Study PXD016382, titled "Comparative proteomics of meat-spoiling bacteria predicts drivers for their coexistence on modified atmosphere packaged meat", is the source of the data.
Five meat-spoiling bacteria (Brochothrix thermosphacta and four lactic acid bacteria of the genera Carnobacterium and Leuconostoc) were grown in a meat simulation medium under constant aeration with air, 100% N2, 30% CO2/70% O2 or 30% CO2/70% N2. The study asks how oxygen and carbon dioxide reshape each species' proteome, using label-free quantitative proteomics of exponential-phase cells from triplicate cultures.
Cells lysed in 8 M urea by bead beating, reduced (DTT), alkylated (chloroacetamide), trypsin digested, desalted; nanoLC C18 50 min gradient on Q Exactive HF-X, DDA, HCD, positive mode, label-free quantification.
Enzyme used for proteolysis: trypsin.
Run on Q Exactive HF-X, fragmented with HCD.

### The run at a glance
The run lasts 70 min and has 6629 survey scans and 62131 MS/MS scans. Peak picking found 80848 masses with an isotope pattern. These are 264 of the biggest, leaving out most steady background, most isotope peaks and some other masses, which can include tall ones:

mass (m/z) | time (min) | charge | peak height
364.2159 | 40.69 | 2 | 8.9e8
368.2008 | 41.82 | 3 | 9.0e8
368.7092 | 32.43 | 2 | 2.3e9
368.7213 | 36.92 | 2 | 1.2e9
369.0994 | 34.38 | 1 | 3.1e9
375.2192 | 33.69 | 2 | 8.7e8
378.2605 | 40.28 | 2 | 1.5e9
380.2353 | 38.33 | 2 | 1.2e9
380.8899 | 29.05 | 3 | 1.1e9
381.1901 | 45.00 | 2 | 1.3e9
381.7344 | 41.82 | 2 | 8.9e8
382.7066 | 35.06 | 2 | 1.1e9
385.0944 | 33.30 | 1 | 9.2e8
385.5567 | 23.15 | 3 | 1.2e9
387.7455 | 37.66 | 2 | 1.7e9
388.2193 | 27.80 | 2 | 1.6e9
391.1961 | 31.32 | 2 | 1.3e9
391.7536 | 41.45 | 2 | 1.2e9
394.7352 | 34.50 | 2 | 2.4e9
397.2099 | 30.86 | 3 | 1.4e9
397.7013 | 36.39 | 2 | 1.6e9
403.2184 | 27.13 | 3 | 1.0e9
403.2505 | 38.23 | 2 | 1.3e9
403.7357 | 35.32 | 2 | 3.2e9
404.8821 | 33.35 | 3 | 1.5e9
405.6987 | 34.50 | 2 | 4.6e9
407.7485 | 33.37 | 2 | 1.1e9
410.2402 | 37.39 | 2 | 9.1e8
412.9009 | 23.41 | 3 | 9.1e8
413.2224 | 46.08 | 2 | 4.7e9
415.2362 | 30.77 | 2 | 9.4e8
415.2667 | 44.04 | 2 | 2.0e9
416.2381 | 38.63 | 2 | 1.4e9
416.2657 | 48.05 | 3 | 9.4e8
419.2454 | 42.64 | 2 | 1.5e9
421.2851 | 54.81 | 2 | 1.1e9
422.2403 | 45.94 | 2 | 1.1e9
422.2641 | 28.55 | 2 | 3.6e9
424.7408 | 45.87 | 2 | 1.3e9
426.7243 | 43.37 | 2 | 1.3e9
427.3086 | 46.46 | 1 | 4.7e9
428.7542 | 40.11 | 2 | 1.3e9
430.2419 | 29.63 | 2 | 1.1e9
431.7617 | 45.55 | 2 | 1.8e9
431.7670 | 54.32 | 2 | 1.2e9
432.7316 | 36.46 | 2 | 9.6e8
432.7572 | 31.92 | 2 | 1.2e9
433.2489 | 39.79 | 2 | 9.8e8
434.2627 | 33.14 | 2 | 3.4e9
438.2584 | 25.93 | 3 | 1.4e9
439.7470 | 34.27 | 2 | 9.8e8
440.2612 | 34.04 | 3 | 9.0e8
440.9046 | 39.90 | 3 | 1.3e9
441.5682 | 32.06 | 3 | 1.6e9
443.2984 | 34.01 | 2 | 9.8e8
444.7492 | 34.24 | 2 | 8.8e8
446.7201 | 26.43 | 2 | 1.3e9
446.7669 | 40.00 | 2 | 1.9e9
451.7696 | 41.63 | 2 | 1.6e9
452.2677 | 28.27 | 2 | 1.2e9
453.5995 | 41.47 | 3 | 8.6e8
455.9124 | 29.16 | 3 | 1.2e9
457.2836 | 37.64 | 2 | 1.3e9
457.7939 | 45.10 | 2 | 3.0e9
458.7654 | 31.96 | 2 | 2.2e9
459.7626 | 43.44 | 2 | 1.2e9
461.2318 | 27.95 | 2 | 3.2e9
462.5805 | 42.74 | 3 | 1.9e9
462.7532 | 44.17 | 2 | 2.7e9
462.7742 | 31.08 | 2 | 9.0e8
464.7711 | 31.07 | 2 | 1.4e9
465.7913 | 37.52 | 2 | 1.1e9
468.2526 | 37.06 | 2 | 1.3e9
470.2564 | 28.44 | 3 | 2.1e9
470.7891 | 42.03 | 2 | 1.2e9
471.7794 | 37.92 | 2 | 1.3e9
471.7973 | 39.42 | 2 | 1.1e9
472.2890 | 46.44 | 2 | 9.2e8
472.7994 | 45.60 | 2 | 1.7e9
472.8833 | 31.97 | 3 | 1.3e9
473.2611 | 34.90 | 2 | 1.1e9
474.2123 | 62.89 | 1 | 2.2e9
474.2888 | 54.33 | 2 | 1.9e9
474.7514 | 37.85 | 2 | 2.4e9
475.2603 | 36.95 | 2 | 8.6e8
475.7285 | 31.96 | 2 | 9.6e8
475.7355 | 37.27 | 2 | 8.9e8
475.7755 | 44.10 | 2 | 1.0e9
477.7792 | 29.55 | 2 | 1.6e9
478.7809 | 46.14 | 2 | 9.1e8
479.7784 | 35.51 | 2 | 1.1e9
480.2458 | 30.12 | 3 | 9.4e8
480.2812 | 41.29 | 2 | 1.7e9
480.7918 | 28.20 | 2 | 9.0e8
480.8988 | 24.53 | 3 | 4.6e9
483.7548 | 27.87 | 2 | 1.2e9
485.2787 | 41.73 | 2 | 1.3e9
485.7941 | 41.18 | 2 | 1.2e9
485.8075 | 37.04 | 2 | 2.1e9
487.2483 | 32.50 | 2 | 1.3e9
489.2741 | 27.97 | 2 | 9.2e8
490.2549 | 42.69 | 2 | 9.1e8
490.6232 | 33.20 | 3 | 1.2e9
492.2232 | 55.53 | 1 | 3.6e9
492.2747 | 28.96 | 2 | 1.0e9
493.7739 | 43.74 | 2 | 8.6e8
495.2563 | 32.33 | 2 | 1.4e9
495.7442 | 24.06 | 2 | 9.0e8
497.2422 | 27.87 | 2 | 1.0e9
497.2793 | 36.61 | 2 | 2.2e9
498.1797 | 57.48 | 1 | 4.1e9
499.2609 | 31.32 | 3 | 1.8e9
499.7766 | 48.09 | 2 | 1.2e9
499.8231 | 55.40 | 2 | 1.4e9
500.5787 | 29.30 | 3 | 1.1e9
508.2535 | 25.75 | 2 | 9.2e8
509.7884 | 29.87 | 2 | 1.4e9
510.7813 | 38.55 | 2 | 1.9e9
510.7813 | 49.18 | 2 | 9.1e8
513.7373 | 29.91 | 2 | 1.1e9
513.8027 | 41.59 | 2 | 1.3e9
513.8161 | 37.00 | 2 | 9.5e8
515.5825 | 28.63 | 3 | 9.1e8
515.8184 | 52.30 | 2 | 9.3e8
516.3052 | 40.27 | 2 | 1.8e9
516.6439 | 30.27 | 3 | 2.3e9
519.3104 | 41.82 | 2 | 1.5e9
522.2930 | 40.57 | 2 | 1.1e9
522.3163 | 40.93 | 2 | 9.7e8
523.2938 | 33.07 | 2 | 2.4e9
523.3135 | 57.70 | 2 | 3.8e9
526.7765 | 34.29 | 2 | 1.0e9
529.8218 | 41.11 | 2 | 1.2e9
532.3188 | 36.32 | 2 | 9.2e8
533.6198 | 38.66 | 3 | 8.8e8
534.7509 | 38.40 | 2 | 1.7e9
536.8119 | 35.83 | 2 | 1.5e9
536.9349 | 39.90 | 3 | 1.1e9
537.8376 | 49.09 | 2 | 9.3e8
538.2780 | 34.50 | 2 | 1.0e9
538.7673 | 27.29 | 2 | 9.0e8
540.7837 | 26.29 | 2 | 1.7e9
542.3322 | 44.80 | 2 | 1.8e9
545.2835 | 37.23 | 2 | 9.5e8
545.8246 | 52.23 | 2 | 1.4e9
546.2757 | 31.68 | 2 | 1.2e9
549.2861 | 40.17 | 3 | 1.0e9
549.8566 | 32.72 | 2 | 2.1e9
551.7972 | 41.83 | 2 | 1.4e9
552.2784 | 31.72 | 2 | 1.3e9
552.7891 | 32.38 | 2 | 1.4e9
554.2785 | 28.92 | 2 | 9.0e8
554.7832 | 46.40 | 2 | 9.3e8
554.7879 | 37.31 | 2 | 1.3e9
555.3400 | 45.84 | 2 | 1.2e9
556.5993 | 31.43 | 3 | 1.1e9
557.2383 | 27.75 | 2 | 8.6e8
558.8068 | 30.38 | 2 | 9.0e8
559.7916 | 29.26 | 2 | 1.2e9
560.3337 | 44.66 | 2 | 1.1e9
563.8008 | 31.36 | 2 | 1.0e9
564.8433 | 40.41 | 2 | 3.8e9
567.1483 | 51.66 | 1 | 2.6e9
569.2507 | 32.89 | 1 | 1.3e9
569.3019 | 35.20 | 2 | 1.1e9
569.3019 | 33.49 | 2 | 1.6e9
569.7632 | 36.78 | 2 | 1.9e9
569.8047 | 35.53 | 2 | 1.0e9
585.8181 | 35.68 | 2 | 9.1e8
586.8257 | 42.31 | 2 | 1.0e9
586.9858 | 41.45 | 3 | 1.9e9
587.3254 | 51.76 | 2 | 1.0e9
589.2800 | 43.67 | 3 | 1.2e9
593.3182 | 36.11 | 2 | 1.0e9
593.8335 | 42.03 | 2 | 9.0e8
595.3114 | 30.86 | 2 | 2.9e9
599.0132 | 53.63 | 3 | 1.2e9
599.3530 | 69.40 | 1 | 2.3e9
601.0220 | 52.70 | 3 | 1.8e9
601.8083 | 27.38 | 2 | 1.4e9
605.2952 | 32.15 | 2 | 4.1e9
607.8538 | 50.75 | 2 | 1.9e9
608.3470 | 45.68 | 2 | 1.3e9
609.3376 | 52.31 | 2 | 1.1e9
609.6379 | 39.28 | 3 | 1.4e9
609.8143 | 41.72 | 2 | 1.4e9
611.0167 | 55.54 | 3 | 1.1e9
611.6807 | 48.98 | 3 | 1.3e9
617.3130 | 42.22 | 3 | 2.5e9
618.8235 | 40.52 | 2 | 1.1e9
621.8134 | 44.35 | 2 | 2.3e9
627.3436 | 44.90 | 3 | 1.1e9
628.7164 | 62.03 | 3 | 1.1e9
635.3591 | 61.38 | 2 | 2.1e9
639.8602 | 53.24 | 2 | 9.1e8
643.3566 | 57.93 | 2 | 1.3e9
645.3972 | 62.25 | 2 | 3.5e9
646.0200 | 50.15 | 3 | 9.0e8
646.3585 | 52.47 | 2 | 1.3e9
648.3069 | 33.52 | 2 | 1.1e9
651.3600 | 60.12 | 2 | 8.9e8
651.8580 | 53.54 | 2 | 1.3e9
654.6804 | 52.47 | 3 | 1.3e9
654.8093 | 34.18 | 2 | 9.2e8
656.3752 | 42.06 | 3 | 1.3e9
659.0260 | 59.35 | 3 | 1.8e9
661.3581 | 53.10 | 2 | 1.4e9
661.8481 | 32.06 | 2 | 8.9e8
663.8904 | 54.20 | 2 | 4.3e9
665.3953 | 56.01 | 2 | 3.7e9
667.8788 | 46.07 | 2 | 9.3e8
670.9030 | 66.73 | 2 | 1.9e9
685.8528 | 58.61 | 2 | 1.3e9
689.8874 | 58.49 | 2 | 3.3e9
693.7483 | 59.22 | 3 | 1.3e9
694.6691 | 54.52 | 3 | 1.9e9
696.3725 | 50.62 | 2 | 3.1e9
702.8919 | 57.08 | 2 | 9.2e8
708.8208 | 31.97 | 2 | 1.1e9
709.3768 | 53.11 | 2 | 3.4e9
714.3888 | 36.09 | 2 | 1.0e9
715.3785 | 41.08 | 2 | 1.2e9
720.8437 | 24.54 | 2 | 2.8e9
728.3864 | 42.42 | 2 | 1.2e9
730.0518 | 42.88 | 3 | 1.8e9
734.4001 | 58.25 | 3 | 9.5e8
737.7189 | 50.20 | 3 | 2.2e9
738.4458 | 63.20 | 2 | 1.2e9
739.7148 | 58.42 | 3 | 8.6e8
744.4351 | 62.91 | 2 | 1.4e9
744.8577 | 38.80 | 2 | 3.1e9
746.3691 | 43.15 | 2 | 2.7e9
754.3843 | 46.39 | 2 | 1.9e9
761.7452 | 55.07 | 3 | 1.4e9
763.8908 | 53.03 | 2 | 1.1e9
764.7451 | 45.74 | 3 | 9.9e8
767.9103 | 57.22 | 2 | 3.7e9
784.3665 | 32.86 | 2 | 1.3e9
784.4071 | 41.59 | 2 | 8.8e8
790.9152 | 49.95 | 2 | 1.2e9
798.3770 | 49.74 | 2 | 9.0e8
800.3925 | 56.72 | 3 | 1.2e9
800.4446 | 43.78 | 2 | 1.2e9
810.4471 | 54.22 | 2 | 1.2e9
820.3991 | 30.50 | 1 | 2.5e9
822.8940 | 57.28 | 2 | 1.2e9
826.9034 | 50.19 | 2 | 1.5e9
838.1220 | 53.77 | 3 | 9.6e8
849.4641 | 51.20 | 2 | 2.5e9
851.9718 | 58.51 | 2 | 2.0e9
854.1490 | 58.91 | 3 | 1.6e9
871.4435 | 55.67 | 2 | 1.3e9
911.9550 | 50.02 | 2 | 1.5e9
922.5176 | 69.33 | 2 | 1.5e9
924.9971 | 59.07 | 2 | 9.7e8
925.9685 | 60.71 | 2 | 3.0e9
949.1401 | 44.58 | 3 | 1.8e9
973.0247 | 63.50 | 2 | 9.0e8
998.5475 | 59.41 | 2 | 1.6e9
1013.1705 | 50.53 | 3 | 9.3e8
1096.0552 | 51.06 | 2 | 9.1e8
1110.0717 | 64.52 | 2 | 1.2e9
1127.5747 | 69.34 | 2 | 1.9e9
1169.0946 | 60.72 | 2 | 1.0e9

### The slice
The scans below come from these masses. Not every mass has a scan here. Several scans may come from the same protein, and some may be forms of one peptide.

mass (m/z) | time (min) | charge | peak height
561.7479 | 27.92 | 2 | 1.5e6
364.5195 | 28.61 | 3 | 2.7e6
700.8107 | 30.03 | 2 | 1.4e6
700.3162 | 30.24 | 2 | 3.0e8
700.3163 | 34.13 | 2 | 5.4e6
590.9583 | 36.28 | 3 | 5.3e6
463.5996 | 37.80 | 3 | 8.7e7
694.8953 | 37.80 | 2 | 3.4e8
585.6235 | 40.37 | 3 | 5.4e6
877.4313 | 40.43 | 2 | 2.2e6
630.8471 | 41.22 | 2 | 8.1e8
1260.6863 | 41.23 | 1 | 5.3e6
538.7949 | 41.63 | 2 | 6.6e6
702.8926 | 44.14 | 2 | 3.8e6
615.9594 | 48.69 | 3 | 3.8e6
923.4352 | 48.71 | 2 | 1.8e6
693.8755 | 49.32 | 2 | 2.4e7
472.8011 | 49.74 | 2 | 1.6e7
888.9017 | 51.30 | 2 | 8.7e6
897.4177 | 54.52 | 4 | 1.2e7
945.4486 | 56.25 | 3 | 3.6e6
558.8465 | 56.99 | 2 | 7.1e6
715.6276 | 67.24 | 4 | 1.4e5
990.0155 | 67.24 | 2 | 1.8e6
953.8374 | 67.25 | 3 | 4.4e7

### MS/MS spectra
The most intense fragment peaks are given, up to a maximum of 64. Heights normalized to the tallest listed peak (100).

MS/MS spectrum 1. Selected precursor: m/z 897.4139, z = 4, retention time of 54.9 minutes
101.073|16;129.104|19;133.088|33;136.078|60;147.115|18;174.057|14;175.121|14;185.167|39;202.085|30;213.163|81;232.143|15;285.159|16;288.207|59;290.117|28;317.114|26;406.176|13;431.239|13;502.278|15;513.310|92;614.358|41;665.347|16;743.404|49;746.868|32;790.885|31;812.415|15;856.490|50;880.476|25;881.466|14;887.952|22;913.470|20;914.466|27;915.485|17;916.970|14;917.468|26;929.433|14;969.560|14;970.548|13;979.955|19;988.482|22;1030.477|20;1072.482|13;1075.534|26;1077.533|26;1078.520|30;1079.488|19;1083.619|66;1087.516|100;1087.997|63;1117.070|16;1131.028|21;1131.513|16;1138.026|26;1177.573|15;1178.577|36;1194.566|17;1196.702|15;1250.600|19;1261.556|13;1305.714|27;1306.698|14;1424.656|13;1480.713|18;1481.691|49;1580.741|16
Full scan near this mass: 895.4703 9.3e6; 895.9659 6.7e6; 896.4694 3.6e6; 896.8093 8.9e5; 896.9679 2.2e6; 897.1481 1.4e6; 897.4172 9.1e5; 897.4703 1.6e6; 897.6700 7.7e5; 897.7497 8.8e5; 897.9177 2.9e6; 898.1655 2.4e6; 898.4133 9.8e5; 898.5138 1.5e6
Labelled peaks:
175.121  y1
288.207  y2
929.433  y15^2
979.955  y16^2
1030.477  y17^2
1138.026  y19^2
1194.566  y20^2
1072.482  y26^3
285.159  b3
101.073  a1
136.078  Y immonium
Likeliest peptide: QGVSPEM(+15.99)YYQLTNTTEEDLHKQMEEDADIR [90%]
Further peaks fit a co-eluting peptide: VLVGGGMTYTFYAAQGR [z=2] - b2 213.163, y2 232.143, y4 431.239, y5 502.278, y6 665.347, y7 812.415, y8 913.470, y10 1177.573

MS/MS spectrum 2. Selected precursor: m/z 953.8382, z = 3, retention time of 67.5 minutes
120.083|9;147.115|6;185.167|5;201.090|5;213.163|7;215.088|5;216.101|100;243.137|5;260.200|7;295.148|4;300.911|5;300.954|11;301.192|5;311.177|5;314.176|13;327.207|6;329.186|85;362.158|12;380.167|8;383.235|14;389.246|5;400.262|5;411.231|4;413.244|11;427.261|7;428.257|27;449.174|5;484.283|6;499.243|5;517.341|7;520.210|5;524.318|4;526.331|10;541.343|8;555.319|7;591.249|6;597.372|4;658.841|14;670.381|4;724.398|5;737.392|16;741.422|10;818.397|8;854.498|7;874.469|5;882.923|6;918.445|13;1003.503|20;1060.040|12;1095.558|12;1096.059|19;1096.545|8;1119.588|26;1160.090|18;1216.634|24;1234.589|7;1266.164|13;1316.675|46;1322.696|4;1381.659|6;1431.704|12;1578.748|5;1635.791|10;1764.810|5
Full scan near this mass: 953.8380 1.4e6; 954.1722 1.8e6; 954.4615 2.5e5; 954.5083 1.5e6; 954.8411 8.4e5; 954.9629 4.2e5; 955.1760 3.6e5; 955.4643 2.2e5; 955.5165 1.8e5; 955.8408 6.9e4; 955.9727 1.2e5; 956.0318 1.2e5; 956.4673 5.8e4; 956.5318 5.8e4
Labelled peaks:
147.115  y1
260.200  y2
389.246  y3
517.341  y4
1316.675  y11
658.841  y11^2
1431.704  y12
1635.791  y14
818.397  y14^2
882.923  y15^2
918.445  y16^2
1003.503  y18^2
1060.040  y19^2
1095.558  y20^2
1160.090  y21^2
1216.634  y22^2
1266.164  y23^2
1322.696  y24^2
216.101  b2
329.186  b3
428.257  b4
541.343  b5
670.381  b6
741.422  b7
311.177  b3-18
411.231  b4-17
524.318  b5-17
724.398  b7-17
301.192  a3
400.262  a4
185.167  internal-LV-28
201.090  internal-EA
213.163  internal-LV
243.137  internal-LE
314.176  internal-LEA
327.207  internal-NLV
413.244  internal-VLEA
427.261  internal-LEAI
449.174  internal-EGFD
120.083  F immonium
1096.059  y20^2 M+1
Likeliest peptide: TNLVLEAIVAAEGFDPSEEEVEKEIK [99%]
Further peaks fit a co-eluting peptide: MTFFFDPDGLPLELHE [z=2] - b3 380.167, y6 737.392, y10 1119.588, b12 1381.659

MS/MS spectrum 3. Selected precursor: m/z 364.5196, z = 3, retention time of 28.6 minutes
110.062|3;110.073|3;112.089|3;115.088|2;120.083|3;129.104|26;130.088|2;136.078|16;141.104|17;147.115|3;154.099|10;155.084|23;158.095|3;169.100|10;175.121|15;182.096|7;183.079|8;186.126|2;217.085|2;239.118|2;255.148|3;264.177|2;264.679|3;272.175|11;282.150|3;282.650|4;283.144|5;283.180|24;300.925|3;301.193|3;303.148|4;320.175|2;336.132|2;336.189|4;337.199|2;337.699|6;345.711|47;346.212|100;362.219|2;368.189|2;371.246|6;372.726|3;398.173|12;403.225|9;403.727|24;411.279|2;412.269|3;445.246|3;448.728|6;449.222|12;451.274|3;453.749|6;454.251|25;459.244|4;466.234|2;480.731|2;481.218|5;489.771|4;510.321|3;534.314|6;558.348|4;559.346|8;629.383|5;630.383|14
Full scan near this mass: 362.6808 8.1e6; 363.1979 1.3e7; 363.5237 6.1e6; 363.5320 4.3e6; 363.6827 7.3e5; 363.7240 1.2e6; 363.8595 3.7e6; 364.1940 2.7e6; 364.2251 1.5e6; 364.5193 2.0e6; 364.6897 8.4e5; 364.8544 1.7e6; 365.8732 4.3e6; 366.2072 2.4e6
Labelled peaks:
175.121  y1
451.274  y3
368.189  y5^2
158.095  y1-17
480.731  y7-18^2
481.218  y7-17^2
110.073  H immonium
136.078  Y immonium
Likeliest peptide: IQDHM(+15.99)YLR [80%]

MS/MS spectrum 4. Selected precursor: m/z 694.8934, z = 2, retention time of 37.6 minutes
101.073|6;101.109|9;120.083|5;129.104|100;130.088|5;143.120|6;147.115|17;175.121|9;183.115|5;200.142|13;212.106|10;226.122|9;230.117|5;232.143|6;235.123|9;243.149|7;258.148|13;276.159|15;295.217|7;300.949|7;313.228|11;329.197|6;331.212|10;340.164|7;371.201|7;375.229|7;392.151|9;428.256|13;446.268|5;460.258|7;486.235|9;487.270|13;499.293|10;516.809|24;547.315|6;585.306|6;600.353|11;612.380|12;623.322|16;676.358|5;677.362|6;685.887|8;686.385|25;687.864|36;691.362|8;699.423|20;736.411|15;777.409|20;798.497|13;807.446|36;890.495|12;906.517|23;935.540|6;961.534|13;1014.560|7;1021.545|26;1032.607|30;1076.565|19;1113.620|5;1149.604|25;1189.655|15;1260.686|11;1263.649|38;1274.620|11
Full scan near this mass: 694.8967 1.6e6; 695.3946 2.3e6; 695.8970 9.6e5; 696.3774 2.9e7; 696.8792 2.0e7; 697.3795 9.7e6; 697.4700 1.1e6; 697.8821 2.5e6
Labelled peaks:
147.115  y1
276.159  y2
375.229  y3
446.268  y4
547.315  y5
676.358  y6
777.409  y7
890.495  y8
961.534  y9
1076.565  y10
1189.655  y11
1260.686  y12
200.142  b2
313.228  b3
428.256  b4
499.293  b5
612.380  b6
1014.560  b10
1113.620  b11
129.104  y1-18
130.088  y1-17
258.148  y2-18
183.115  b2-17
295.217  b3-18
101.109  a1
685.887  precursor-18^2
686.385  precursor-17^2
Likeliest peptide: KAIDAITETAVEK [99%]

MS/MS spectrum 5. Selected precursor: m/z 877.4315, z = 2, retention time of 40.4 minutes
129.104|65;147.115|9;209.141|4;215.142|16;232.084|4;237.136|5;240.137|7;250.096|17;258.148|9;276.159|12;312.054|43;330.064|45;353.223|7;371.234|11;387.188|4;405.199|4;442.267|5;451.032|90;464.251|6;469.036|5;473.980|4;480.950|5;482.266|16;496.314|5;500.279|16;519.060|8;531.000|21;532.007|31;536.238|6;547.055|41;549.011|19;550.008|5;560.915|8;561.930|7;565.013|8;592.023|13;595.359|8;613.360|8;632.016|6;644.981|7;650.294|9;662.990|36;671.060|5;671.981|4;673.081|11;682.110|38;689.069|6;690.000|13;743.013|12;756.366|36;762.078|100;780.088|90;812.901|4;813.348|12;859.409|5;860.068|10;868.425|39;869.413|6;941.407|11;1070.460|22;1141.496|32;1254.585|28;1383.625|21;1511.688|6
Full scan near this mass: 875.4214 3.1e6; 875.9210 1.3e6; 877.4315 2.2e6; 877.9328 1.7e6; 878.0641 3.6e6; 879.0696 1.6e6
Labelled peaks:
147.115  y1
276.159  y2
405.199  y3
536.238  y4
650.294  y5
813.348  y6
941.407  y7
1070.460  y8
1141.496  y9
1254.585  y10
1383.625  y11
756.366  y12^2
812.901  y13^2
371.234  b3
500.279  b4
613.360  b5
129.104  y1-18
258.148  y2-18
387.188  y3-18
353.223  b3-18
482.266  b4-18
595.359  b5-18
215.142  a2
868.425  precursor-18^2
Likeliest peptide: EIKELAEQYNMEEK [99%]

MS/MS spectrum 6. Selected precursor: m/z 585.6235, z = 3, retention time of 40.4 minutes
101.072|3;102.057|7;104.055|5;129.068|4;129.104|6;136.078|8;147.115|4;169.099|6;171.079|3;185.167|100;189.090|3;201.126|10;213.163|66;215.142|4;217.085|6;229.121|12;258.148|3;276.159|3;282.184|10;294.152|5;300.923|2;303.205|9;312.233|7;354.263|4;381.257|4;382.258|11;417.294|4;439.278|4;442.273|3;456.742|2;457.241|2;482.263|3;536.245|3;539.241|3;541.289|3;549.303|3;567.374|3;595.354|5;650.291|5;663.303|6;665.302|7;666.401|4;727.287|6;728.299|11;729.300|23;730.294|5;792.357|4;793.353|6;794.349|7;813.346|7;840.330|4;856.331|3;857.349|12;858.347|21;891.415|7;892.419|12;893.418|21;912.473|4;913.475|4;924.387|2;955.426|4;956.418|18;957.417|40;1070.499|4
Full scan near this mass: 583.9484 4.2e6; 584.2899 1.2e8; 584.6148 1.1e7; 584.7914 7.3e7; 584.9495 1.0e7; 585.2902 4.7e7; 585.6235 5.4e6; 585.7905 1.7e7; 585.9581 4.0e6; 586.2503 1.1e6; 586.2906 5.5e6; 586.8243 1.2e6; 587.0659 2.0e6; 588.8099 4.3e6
Labelled peaks:
147.115  y1
276.159  y2
536.245  y4
650.291  y5
813.346  y6
129.104  y1-18
258.148  y2-18
924.387  y7-17
482.263  b4-18
595.354  b5-18
102.057  a1
215.142  a2
101.072  Q immonium
104.055  M immonium
136.078  Y immonium
Likeliest peptide: EIKELAEQYNMEEK isolated at M+1 [90%]

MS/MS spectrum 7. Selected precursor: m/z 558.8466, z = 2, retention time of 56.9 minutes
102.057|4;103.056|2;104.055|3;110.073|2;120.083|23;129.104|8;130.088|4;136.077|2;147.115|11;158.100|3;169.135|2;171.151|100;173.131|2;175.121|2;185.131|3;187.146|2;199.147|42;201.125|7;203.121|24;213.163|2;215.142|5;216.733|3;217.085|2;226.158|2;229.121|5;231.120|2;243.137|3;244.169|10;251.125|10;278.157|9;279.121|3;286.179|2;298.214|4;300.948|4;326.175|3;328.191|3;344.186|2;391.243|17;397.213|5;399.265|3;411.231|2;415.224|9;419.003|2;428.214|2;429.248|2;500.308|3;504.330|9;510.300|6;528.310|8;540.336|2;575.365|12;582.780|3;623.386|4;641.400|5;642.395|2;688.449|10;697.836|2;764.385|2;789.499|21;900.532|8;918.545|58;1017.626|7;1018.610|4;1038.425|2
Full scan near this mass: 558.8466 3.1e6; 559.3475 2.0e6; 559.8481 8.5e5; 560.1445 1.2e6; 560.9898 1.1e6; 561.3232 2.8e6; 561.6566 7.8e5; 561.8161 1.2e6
Labelled peaks:
147.115  y1
278.157  y2
391.243  y3
504.330  y4
575.365  y5
688.449  y6
789.499  y7
918.545  y8
199.147  b2
328.191  b3
129.104  y1-18
130.088  y1-17
900.532  y8-18
500.308  y9-18^2
411.231  b4-18
171.151  a2
185.131  internal-LA
187.146  internal-TL-28
201.125  internal-VE-28
215.142  internal-TL
229.121  internal-VE
286.179  internal-TLA
298.214  internal-LAI
326.175  internal-ETL-18
344.186  internal-ETL
399.265  internal-TLAI
415.224  internal-ETLA
102.057  E immonium
104.055  M immonium
Likeliest peptide: VVETLAILMK [99%]

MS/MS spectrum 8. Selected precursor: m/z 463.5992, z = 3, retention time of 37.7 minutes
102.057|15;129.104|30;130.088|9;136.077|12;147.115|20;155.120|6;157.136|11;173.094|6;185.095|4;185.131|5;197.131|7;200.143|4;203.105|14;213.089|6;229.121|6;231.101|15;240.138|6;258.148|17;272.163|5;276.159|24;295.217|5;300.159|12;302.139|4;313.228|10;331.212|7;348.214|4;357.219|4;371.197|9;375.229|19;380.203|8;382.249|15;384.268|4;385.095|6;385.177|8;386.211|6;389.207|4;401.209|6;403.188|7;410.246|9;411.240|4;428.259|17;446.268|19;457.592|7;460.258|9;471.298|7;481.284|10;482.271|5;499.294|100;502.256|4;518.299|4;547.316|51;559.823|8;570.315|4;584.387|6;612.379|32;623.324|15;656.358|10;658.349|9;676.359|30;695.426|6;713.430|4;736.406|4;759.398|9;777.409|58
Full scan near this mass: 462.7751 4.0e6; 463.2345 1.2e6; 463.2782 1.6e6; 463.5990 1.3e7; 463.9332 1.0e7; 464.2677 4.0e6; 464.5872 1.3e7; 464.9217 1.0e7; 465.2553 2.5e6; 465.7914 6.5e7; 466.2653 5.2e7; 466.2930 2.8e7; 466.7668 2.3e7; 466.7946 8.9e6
Same neutral mass as scan 4, at another charge and at about the same time. The peaks in common include scan 4's b6, y1, y2, y3, y4, y5, y6 and y7.
Labelled peaks:
147.115  y1
276.159  y2
375.229  y3
446.268  y4
547.316  y5
676.359  y6
777.409  y7
389.207  y7^2
200.143  b2
313.228  b3
428.259  b4
499.294  b5
612.379  b6
713.430  b7
357.219  b7^2
129.104  y1-18
130.088  y1-17
258.148  y2-18
658.349  y6-18
759.398  y7-18
380.203  y7-18^2
295.217  b3-18
410.246  b4-18
481.284  b5-18
482.271  b5-17
348.214  b7-18^2
471.298  a5
584.387  a6
457.592  precursor-18^3
157.136  internal-AI-28
173.094  internal-TA
185.131  internal-AI
203.105  internal-TE-28
213.089  internal-TE-18
229.121  internal-ID
231.101  internal-TE
272.163  internal-TAV
300.159  internal-AID
302.139  internal-ETA
371.197  internal-AIDA
401.209  internal-DAIT
403.188  internal-TETA
102.057  E immonium
Likeliest peptide: KAIDAITETAVEK [99%]
Further peaks fit a co-eluting peptide: KNQDVALYEVGR [z=3] - y3 331.212, y4 460.258, y5 623.324, y6 736.406

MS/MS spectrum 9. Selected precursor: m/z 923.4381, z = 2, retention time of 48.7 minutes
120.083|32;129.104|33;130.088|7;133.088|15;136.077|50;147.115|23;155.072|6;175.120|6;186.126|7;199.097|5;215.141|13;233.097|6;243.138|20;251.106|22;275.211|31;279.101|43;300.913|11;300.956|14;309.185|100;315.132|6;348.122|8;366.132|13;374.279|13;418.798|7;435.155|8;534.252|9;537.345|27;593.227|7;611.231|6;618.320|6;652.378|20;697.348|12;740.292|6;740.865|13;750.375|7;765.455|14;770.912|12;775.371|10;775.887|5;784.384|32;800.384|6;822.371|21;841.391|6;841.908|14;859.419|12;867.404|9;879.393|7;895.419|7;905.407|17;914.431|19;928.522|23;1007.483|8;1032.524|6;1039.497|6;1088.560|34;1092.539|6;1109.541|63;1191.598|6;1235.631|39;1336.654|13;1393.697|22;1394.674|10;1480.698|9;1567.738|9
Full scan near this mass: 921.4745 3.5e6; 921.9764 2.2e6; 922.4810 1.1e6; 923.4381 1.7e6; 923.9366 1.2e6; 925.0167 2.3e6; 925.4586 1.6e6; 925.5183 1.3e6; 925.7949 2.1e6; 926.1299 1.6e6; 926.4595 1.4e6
Labelled peaks:
147.115  y1
275.211  y2
374.279  y3
537.345  y4
652.378  y5
765.455  y6
928.522  y7
1088.560  y8
1235.631  y9
618.320  y9^2
1336.654  y10
1393.697  y11
697.348  y11^2
1480.698  y12
740.865  y12^2
1567.738  y13
784.384  y13^2
841.908  y14^2
279.101  b2
366.132  b3
611.231  b6
129.104  y1-18
130.088  y1-17
775.371  y13-18^2
348.122  b3-18
435.155  b4-18
593.227  b6-18
740.292  b7-18
251.106  a2
914.431  precursor-18^2
120.083  F immonium
136.077  Y immonium
Likeliest peptide: YDSSGTFC(+57.02)YLDYVKK [99%]

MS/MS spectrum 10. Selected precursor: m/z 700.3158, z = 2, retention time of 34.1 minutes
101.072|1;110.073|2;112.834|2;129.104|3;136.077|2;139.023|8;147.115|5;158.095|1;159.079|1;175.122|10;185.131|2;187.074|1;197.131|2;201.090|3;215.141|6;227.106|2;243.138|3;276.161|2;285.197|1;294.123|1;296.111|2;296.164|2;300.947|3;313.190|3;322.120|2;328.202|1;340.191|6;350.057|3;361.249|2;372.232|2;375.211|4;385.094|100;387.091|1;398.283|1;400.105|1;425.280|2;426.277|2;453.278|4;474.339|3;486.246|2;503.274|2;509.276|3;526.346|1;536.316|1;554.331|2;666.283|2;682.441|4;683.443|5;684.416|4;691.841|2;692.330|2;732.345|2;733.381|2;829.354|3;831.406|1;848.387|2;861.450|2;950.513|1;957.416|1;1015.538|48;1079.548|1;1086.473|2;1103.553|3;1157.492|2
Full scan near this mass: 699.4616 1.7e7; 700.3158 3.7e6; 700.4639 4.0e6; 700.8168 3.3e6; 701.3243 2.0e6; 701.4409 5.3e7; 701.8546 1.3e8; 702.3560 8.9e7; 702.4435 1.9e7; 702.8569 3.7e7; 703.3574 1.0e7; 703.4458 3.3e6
Labelled peaks:
147.115  y1
276.161  y2
666.283  y5
829.354  y6
957.416  y7
1086.473  y8
1157.492  y9
243.138  b2
848.387  b7
129.104  y1-18
296.164  b3-18
215.141  a2
101.072  Q immonium
136.077  Y immonium
Likeliest peptide: ELAEQYNM(+15.99)EEK [90%]

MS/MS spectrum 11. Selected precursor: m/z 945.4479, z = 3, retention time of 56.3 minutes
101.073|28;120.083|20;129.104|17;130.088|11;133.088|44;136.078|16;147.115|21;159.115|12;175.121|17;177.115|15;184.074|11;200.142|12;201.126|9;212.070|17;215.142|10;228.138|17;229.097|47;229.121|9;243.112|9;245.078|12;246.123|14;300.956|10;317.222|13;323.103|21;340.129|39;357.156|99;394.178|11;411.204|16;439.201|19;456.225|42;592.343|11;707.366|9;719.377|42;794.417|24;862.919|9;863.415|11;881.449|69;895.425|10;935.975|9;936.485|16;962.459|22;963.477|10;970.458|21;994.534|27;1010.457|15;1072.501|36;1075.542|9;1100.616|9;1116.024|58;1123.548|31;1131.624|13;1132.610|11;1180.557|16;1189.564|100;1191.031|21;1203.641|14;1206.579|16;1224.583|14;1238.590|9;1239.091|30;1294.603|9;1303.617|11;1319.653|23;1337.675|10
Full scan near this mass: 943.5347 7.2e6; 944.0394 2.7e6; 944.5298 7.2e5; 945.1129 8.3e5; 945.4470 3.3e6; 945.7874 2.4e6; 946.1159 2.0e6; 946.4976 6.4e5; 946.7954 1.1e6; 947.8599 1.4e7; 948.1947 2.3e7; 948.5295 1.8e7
Labelled peaks:
175.121  y1
719.377  y5
962.459  y7
1075.542  y8
1203.641  y9
970.458  y15^2
1072.501  y17^2
1116.024  y18^2
1189.564  y19^2
1239.091  y20^2
229.097  b2
357.156  b3
456.225  b4
1180.557  y19-18^2
1294.603  y21-17^2
212.070  b2-17
340.129  b3-17
439.201  b4-17
200.142  internal-QV-28
228.138  internal-QV
243.112  internal-NQ
245.078  internal-DE
101.073  Q immonium
120.083  F immonium
136.078  Y immonium
Likeliest peptide: NNQVFSGFTDDEFEKIQDHMYLR isolated at M+1 [99%]

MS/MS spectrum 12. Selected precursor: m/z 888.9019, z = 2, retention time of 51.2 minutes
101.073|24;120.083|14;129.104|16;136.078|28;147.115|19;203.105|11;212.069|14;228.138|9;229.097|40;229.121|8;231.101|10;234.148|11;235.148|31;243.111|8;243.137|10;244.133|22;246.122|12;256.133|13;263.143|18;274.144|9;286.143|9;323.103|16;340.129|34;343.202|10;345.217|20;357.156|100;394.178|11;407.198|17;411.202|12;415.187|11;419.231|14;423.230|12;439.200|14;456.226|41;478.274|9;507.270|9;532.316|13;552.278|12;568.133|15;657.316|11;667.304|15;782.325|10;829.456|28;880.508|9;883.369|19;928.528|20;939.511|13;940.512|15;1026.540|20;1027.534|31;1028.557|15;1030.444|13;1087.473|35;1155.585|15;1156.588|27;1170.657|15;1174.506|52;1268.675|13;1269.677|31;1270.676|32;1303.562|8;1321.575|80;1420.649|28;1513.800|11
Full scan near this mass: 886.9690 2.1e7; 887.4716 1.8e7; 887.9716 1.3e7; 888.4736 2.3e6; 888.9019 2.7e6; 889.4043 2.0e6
Labelled peaks:
147.115  y1
423.230  y3
552.278  y4
667.304  y5
782.325  y6
1030.444  y8
1087.473  y9
1174.506  y10
1321.575  y11
1420.649  y12
229.097  b2
357.156  b3
456.226  b4
129.104  y1-18
1303.562  y11-18
212.069  b2-17
340.129  b3-17
439.200  b4-17
228.138  internal-QV
243.111  internal-NQ
101.073  Q immonium
120.083  F immonium
Likeliest peptide: NNQVFSGFTDDEFEK [99%]

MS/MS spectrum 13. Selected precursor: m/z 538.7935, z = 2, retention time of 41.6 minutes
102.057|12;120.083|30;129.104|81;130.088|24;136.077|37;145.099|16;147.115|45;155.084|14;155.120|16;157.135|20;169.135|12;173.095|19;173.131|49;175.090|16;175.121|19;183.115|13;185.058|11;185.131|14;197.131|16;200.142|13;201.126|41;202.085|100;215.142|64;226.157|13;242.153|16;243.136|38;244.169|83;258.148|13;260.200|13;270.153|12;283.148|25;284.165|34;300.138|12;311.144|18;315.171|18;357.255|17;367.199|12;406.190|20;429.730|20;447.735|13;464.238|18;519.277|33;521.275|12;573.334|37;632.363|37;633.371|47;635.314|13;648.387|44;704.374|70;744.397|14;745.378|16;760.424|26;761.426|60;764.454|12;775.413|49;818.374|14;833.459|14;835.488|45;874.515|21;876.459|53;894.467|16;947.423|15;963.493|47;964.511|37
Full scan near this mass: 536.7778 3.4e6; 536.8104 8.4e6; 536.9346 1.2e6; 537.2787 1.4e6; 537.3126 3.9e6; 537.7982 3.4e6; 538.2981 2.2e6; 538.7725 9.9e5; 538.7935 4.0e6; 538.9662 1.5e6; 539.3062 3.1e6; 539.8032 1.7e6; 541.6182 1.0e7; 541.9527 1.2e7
Labelled peaks:
147.115  y1
244.169  y2
357.255  y3
573.334  y5
704.374  y6
775.413  y7
876.459  y8
963.493  y9
201.126  b2
129.104  y1-18
130.088  y1-17
226.157  y2-18
429.730  y8-18^2
183.115  b2-18
284.165  b3-18
173.131  a2
102.057  E immonium
Likeliest peptide: LSTAMSELPK [99%]
Further peaks fit a co-eluting peptide: SNIQLIC(+57.02)AR [z=2] - y1 175.121, b2 202.085, b3 315.171, y3 406.190, y4 519.277, y5 632.363, y6 760.424

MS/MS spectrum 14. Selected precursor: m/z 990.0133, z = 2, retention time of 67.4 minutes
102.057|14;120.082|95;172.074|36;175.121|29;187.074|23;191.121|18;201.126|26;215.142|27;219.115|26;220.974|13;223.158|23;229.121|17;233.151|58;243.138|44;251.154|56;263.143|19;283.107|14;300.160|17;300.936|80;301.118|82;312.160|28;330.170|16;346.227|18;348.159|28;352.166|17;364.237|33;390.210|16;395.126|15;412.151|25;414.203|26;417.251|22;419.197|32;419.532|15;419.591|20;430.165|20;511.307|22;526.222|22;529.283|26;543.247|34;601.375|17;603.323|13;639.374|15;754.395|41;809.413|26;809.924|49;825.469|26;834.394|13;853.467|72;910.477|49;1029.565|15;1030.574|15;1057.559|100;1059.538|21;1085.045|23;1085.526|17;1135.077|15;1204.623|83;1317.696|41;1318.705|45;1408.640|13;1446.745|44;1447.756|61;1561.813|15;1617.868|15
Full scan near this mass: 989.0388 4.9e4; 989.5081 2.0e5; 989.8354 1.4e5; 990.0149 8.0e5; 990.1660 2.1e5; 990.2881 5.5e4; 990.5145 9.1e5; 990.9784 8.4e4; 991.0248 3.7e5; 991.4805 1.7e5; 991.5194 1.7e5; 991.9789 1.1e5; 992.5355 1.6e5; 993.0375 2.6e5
Labelled peaks:
233.151  y2
251.154  b2
364.237  b3
511.307  b4
639.374  b5
754.395  b6
853.467  b7
910.477  b8
1057.559  b9
529.283  b9^2
1204.623  b10
1317.696  b11
1446.745  b12
809.413  b14^2
102.057  y1-18
215.142  y2-18
346.227  b3-18
223.158  a2
825.469  a7
1029.565  a9
172.074  internal-NG
187.074  internal-GE
243.138  internal-LE
283.107  internal-ENG-18
300.160  internal-GEI
301.118  internal-ENG
352.166  internal-GFF
414.203  internal-LENG
419.197  internal-DVGF
120.082  F immonium
1030.574  a9 M+1
1318.705  b11 M+1
1447.756  b12 M+1
Likeliest peptide: HLIFQDVGFFLENGEIT [99%]

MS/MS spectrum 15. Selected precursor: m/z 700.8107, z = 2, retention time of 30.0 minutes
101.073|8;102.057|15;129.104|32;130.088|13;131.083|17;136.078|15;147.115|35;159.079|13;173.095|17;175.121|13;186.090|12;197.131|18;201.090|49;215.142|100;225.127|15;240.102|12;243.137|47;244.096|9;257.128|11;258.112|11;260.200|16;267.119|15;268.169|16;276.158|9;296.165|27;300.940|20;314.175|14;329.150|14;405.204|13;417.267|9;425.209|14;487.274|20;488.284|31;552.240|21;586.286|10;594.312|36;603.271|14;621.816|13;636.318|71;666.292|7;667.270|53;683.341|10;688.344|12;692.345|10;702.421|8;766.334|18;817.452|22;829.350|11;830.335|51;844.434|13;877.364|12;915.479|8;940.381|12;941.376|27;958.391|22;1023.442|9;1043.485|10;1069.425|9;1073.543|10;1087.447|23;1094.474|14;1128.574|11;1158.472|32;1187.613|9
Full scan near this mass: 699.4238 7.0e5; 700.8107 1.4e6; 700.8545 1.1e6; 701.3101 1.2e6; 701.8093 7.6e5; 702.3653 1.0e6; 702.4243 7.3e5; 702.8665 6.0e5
Compared with scan 10, this peptide measures about 0.99 Da heavier. Recurring here: that scan's b2, y1 and y2. Moved by the same mass: scan 10's y5 to 667.270, y6 to 830.335, y7 to 958.391, y8 to 1087.447, y9 to 1158.472.
Labelled peaks:
147.115  y1
276.158  y2
405.204  y3
552.240  y4
667.270  y5
830.335  y6
958.391  y7
1087.447  y8
1158.472  y9
243.137  b2
314.175  b3
129.104  y1-18
130.088  y1-17
603.271  y5-64
766.334  y6-64
940.381  y7-18
941.376  y7-17
1023.442  y8-64
1069.425  y8-18
1094.474  y9-64
225.127  b2-18
296.165  b3-18
425.209  b4-18
102.057  a1
215.142  a2
173.095  internal-AE-28
201.090  internal-AE
240.102  internal-EQ-18
258.112  internal-EQ
329.150  internal-AEQ
101.073  Q immonium
136.078  Y immonium
Likeliest peptide: ELAEQYN(+0.98)M(+15.99)EEK [98%]

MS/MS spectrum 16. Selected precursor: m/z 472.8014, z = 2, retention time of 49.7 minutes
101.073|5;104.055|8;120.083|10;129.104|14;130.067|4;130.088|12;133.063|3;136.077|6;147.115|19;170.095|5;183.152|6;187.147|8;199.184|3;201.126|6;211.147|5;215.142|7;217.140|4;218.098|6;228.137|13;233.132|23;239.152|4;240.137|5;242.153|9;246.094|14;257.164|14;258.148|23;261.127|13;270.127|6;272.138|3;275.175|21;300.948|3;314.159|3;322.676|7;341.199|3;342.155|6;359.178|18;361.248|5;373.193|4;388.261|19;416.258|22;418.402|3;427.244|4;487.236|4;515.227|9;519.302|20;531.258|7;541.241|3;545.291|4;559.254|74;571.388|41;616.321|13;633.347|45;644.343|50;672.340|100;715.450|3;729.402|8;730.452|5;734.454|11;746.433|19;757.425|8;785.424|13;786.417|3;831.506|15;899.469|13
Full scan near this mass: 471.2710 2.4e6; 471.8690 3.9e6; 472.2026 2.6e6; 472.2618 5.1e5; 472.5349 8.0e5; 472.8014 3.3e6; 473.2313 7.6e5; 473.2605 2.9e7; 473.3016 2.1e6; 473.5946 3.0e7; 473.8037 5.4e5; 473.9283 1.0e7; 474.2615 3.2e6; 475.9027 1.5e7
Labelled peaks:
147.115  y1
361.248  y3
571.388  y5
734.454  y6
831.506  y7
416.258  y7^2
211.147  b2
129.104  y1-18
130.088  y1-17
183.152  a2
136.077  Y immonium
Likeliest peptide: IPYPITLK [80%]
Further peaks fit a co-eluting peptide: DRETGLLNMIQK [z=3] - b2 272.138, y2 275.175, y3 388.261, y4 519.302, b5 559.254, y5 633.347, b6 672.340, y6 746.433, b7 785.424, b8 899.469

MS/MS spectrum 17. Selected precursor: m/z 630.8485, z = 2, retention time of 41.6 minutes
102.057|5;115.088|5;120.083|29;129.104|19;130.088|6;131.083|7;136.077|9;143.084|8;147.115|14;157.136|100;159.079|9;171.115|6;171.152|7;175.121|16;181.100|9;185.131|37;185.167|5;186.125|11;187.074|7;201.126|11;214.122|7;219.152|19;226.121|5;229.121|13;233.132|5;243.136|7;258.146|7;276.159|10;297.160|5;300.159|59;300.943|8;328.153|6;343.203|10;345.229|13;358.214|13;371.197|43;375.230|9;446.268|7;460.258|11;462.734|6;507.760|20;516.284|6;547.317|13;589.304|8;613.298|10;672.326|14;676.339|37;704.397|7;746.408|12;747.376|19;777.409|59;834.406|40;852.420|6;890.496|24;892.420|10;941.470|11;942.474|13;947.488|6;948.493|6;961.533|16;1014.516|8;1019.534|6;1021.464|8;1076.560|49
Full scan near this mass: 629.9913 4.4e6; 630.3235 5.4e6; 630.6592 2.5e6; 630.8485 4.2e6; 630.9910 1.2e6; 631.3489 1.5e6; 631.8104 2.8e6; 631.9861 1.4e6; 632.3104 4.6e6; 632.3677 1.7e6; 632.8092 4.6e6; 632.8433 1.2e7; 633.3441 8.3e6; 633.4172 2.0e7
Against scan 4, the neutral mass is about 128.09 Da lighter. The peaks in common include scan 4's y2, y3, y4, y5, y7, y8, y9 and y10. Shifted by that mass: that scan's b4 to 300.159 (b3 here), b5 to 371.197 (b4 here).
Labelled peaks:
147.115  y1
276.159  y2
375.230  y3
446.268  y4
547.317  y5
777.409  y7
890.496  y8
961.533  y9
1076.560  y10
185.131  b2
300.159  b3
371.197  b4
129.104  y1-18
130.088  y1-17
258.146  y2-18
157.136  a2
343.203  a4
159.079  internal-DA-28
171.115  internal-AV
187.074  internal-DA
201.126  internal-ID-28
229.121  internal-ID
102.057  E immonium
Likeliest peptide: AIDAITETAVEK [99%]
Further peaks fit a co-eluting peptide: DKDLAEPTAISASEDAVR [z=3] - y1 175.121, y3 345.229, y4 460.258, y5 589.304, b6 672.326, y6 676.339, y7 747.376, y8 834.406, b9 941.470, y9 947.488

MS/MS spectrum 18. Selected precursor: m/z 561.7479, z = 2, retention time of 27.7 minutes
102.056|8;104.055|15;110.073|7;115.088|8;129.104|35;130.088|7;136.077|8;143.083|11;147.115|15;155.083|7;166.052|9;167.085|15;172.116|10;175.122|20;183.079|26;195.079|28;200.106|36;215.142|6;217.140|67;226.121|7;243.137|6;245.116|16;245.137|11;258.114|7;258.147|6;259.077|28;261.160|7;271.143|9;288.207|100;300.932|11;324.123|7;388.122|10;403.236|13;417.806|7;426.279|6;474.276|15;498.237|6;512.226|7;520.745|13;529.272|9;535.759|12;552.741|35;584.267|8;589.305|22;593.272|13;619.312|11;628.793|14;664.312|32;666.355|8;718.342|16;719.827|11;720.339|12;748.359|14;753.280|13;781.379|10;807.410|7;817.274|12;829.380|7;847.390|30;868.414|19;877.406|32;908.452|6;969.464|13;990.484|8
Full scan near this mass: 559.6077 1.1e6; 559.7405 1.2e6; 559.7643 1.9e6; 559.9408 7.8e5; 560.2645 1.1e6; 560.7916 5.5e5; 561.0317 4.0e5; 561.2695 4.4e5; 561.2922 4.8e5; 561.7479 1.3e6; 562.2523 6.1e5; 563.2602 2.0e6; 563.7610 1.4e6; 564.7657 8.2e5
Labelled peaks:
175.122  y1
288.207  y2
403.236  y3
474.276  y4
589.305  y5
718.342  y6
847.390  y7
829.380  y7-18
259.077  b2-17
388.122  b3-17
817.274  b7-18
552.741  precursor-18^2
102.056  E immonium
104.055  M immonium
Likeliest peptide: QM(+15.99)EEDADIR [99%]

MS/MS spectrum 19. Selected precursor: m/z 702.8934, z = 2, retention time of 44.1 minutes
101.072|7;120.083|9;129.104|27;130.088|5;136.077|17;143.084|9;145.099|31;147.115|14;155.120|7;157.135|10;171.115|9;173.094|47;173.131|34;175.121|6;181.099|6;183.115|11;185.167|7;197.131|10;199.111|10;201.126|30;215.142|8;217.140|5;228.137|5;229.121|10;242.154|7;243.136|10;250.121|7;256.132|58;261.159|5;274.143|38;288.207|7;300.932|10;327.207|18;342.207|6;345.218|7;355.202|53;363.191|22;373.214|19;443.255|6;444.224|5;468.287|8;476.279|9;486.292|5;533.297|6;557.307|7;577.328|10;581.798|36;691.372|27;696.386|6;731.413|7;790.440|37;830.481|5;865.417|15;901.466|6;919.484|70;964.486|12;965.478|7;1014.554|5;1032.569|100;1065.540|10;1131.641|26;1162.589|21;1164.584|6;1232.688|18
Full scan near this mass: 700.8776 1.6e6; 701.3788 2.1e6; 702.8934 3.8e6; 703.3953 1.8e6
Labelled peaks:
147.115  y1
363.191  y3
476.279  y4
577.328  y5
691.372  y6
790.440  y7
919.484  y8
1032.569  y9
1131.641  y10
1232.688  y11
173.094  b2
274.143  b3
373.214  b4
129.104  y1-18
130.088  y1-17
901.466  y8-18
1014.554  y9-18
256.132  b3-18
355.202  b4-18
468.287  b5-18
145.099  a2
345.218  a4
173.131  internal-TV-28
183.115  internal-TV-18
197.131  internal-TL-18
201.126  internal-TV
215.142  internal-TL
229.121  internal-EV
243.136  internal-IE
342.207  internal-VIE
443.255  internal-TVIE
Likeliest peptide: TATVIEVNTLSEK [99%]

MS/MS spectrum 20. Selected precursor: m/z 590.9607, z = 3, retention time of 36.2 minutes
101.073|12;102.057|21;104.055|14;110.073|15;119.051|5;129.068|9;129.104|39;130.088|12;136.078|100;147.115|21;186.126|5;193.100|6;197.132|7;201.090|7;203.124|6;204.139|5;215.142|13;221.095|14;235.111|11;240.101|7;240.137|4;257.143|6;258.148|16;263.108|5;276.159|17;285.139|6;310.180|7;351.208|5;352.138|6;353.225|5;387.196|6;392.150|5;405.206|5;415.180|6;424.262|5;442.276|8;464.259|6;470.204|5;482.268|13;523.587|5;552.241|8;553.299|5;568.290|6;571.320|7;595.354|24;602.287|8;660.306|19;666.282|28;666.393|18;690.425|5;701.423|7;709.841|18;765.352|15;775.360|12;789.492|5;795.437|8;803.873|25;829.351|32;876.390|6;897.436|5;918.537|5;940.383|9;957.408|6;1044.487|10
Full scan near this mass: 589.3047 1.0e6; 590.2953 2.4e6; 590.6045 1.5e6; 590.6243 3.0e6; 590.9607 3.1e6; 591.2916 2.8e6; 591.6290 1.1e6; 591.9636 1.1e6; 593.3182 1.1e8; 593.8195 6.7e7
Labelled peaks:
147.115  y1
276.159  y2
405.206  y3
552.241  y4
666.282  y5
829.351  y6
415.180  y6^2
957.408  y7
129.104  y1-18
130.088  y1-17
258.148  y2-18
387.196  y3-18
602.287  y5-64
765.352  y6-64
940.383  y7-17
470.204  y7-18^2
353.225  b3-18
482.268  b4-18
595.354  b5-18
666.393  b6-18
795.437  b7-18
803.873  b13-17^2
102.057  a1
215.142  a2
201.090  internal-AE
442.276  internal-KELA
101.073  Q immonium
104.055  M immonium
136.078  Y immonium
Likeliest peptide: EIKELAEQYNM(+15.99)EEK isolated at M+1 [90%]

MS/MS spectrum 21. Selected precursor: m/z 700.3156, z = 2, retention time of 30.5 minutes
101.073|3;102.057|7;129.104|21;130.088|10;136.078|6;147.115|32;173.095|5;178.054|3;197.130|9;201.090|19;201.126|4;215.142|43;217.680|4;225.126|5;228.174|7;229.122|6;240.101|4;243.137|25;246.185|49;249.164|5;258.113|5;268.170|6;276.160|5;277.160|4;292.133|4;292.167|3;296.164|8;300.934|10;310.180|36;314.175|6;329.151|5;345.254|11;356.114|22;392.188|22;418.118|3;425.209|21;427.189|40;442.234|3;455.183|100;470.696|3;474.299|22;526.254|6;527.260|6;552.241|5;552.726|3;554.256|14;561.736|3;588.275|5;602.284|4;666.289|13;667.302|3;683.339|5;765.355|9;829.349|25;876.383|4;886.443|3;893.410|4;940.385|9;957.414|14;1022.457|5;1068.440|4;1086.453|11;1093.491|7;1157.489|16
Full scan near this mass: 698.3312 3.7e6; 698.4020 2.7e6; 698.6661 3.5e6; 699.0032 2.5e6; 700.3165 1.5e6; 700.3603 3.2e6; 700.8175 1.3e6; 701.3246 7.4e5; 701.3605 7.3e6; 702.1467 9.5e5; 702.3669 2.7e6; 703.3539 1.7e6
Same precursor as scan 10, but 4 min earlier. Shared peaks include that scan's b2, y1, y2, y5, y6, y7, y8 and y9.
Labelled peaks:
147.115  y1
276.160  y2
552.241  y4
666.289  y5
829.349  y6
957.414  y7
1086.453  y8
1157.489  y9
243.137  b2
314.175  b3
129.104  y1-18
130.088  y1-17
602.284  y5-64
765.355  y6-64
893.410  y7-64
940.385  y7-17
470.696  y7-17^2
1022.457  y8-64
1068.440  y8-18
1093.491  y9-64
225.126  b2-18
296.164  b3-18
425.209  b4-18
554.256  b5-17
102.057  a1
215.142  a2
329.151  internal-AEQ
442.234  internal-LAEQ
101.073  Q immonium
136.078  Y immonium
Likeliest peptide: ELAEQYNM(+15.99)EEK [99%]

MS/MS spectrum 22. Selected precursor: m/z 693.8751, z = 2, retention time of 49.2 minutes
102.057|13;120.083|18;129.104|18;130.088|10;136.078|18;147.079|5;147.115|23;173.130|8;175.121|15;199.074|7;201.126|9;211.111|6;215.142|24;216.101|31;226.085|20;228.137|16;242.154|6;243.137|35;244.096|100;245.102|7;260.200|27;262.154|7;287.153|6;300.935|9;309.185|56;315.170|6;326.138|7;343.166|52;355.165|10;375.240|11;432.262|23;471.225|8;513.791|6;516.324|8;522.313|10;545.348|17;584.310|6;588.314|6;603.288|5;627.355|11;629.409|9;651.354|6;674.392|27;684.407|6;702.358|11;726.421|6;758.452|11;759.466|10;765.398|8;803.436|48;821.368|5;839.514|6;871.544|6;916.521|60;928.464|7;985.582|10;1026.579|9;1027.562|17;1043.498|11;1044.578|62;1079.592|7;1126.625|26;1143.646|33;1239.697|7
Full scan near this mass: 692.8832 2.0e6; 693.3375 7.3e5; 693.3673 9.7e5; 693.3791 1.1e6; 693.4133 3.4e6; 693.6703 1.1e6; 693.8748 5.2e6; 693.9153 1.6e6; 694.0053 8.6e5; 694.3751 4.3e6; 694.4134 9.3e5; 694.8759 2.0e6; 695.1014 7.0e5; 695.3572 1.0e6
Labelled peaks:
175.121  y1
375.240  y3
432.262  y4
545.348  y5
674.392  y6
803.436  y7
916.521  y8
1044.578  y9
1143.646  y10
244.096  b2
343.166  b3
471.225  b4
584.310  b5
1026.579  y9-18
1027.562  y9-17
513.791  y9-18^2
1126.625  y10-17
226.085  b2-18
326.138  b3-17
216.101  a2
315.170  a3
173.130  internal-SI-28
201.126  internal-SI
215.142  internal-LE-28
228.137  internal-VQ
242.154  internal-QL
243.137  internal-LE
102.057  E immonium
Likeliest peptide: NEVQLEELGSIR [99%]
Further peaks fit a co-eluting peptide: FRPM(+15.99)TGDTLDYNEFISR [z=3] - y2 262.154, y4 522.313, y5 651.354, y6 765.398, b7 821.368, y7 928.464, y8 1043.498

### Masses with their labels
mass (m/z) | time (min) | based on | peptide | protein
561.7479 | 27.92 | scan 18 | QM(+15.99)EEDADIR | tig
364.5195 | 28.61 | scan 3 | IQDHM(+15.99)YLR (uncertain) | Crp/Fnr family transcriptional regulator (A0AAW9JQV1), if the peptide is right
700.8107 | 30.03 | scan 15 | ELAEQYN(+0.98)M(+15.99)EEK | tig
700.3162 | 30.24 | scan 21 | ELAEQYNM(+15.99)EEK | tig
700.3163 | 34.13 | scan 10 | ELAEQYNM(+15.99)EEK | tig
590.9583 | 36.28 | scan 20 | EIKELAEQYNM(+15.99)EEK isolated at M+1 | tig
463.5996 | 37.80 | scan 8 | KAIDAITETAVEK | tig
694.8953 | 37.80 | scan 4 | KAIDAITETAVEK | tig
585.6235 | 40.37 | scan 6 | EIKELAEQYNMEEK isolated at M+1 | tig
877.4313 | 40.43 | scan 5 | EIKELAEQYNMEEK | tig
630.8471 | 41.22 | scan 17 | AIDAITETAVEK | tig
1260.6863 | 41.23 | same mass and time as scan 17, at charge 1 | AIDAITETAVEK | tig
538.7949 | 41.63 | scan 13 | LSTAMSELPK | holA
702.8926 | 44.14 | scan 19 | TATVIEVNTLSEK | holA
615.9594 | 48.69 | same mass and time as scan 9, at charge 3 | YDSSGTFC(+57.02)YLDYVKK | Crp/Fnr family transcriptional regulator (A0AAW9JQV1)
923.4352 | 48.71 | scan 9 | YDSSGTFC(+57.02)YLDYVKK | Crp/Fnr family transcriptional regulator (A0AAW9JQV1)
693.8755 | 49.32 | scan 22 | NEVQLEELGSIR | Crp/Fnr family transcriptional regulator (A0AAW9JQV1)
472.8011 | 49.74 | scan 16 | IPYPITLK (uncertain) | Crp/Fnr family transcriptional regulator (A0AAW9JQV1), if the peptide is right
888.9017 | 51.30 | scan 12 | NNQVFSGFTDDEFEK | Crp/Fnr family transcriptional regulator (A0AAW9JQV1)
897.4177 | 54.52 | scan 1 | QGVSPEM(+15.99)YYQLTNTTEEDLHKQMEEDADIR | tig
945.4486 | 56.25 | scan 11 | NNQVFSGFTDDEFEKIQDHMYLR isolated at M+1 | Crp/Fnr family transcriptional regulator (A0AAW9JQV1)
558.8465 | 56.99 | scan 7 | VVETLAILMK | Crp/Fnr family transcriptional regulator (A0AAW9JQV1)
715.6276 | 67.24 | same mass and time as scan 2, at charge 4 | TNLVLEAIVAAEGFDPSEEEVEKEIK | tig
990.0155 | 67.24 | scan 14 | HLIFQDVGFFLENGEIT | Crp/Fnr family transcriptional regulator (A0AAW9JQV1)
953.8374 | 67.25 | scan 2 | TNLVLEAIVAAEGFDPSEEEVEKEIK | tig

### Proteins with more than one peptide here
- Scans 1, 2, 4, 5, 6, 8, 10, 15, 17, 18, 20 and 21: 7 peptides of Trigger factor (tig, A0AAW9JRS1). These scans cover residues 327-356, 359-395 and 414-426 of its 426 residues.
- Scans 7, 9, 11, 12, 14 and 22: 6 peptides of Crp/Fnr family transcriptional regulator (RAK27_03300, A0AAW9JQV1). These scans cover residues 4-38, 69-83, 159-168 and 220-236 of its 236 residues. Scans 3 and 16 may belong here too.
- Scans 13 and 19: 2 peptides of DNA polymerase III subunit delta (holA, A0AAW9JTY9). These scans cover residues 138-150 and 183-192 of its 341 residues.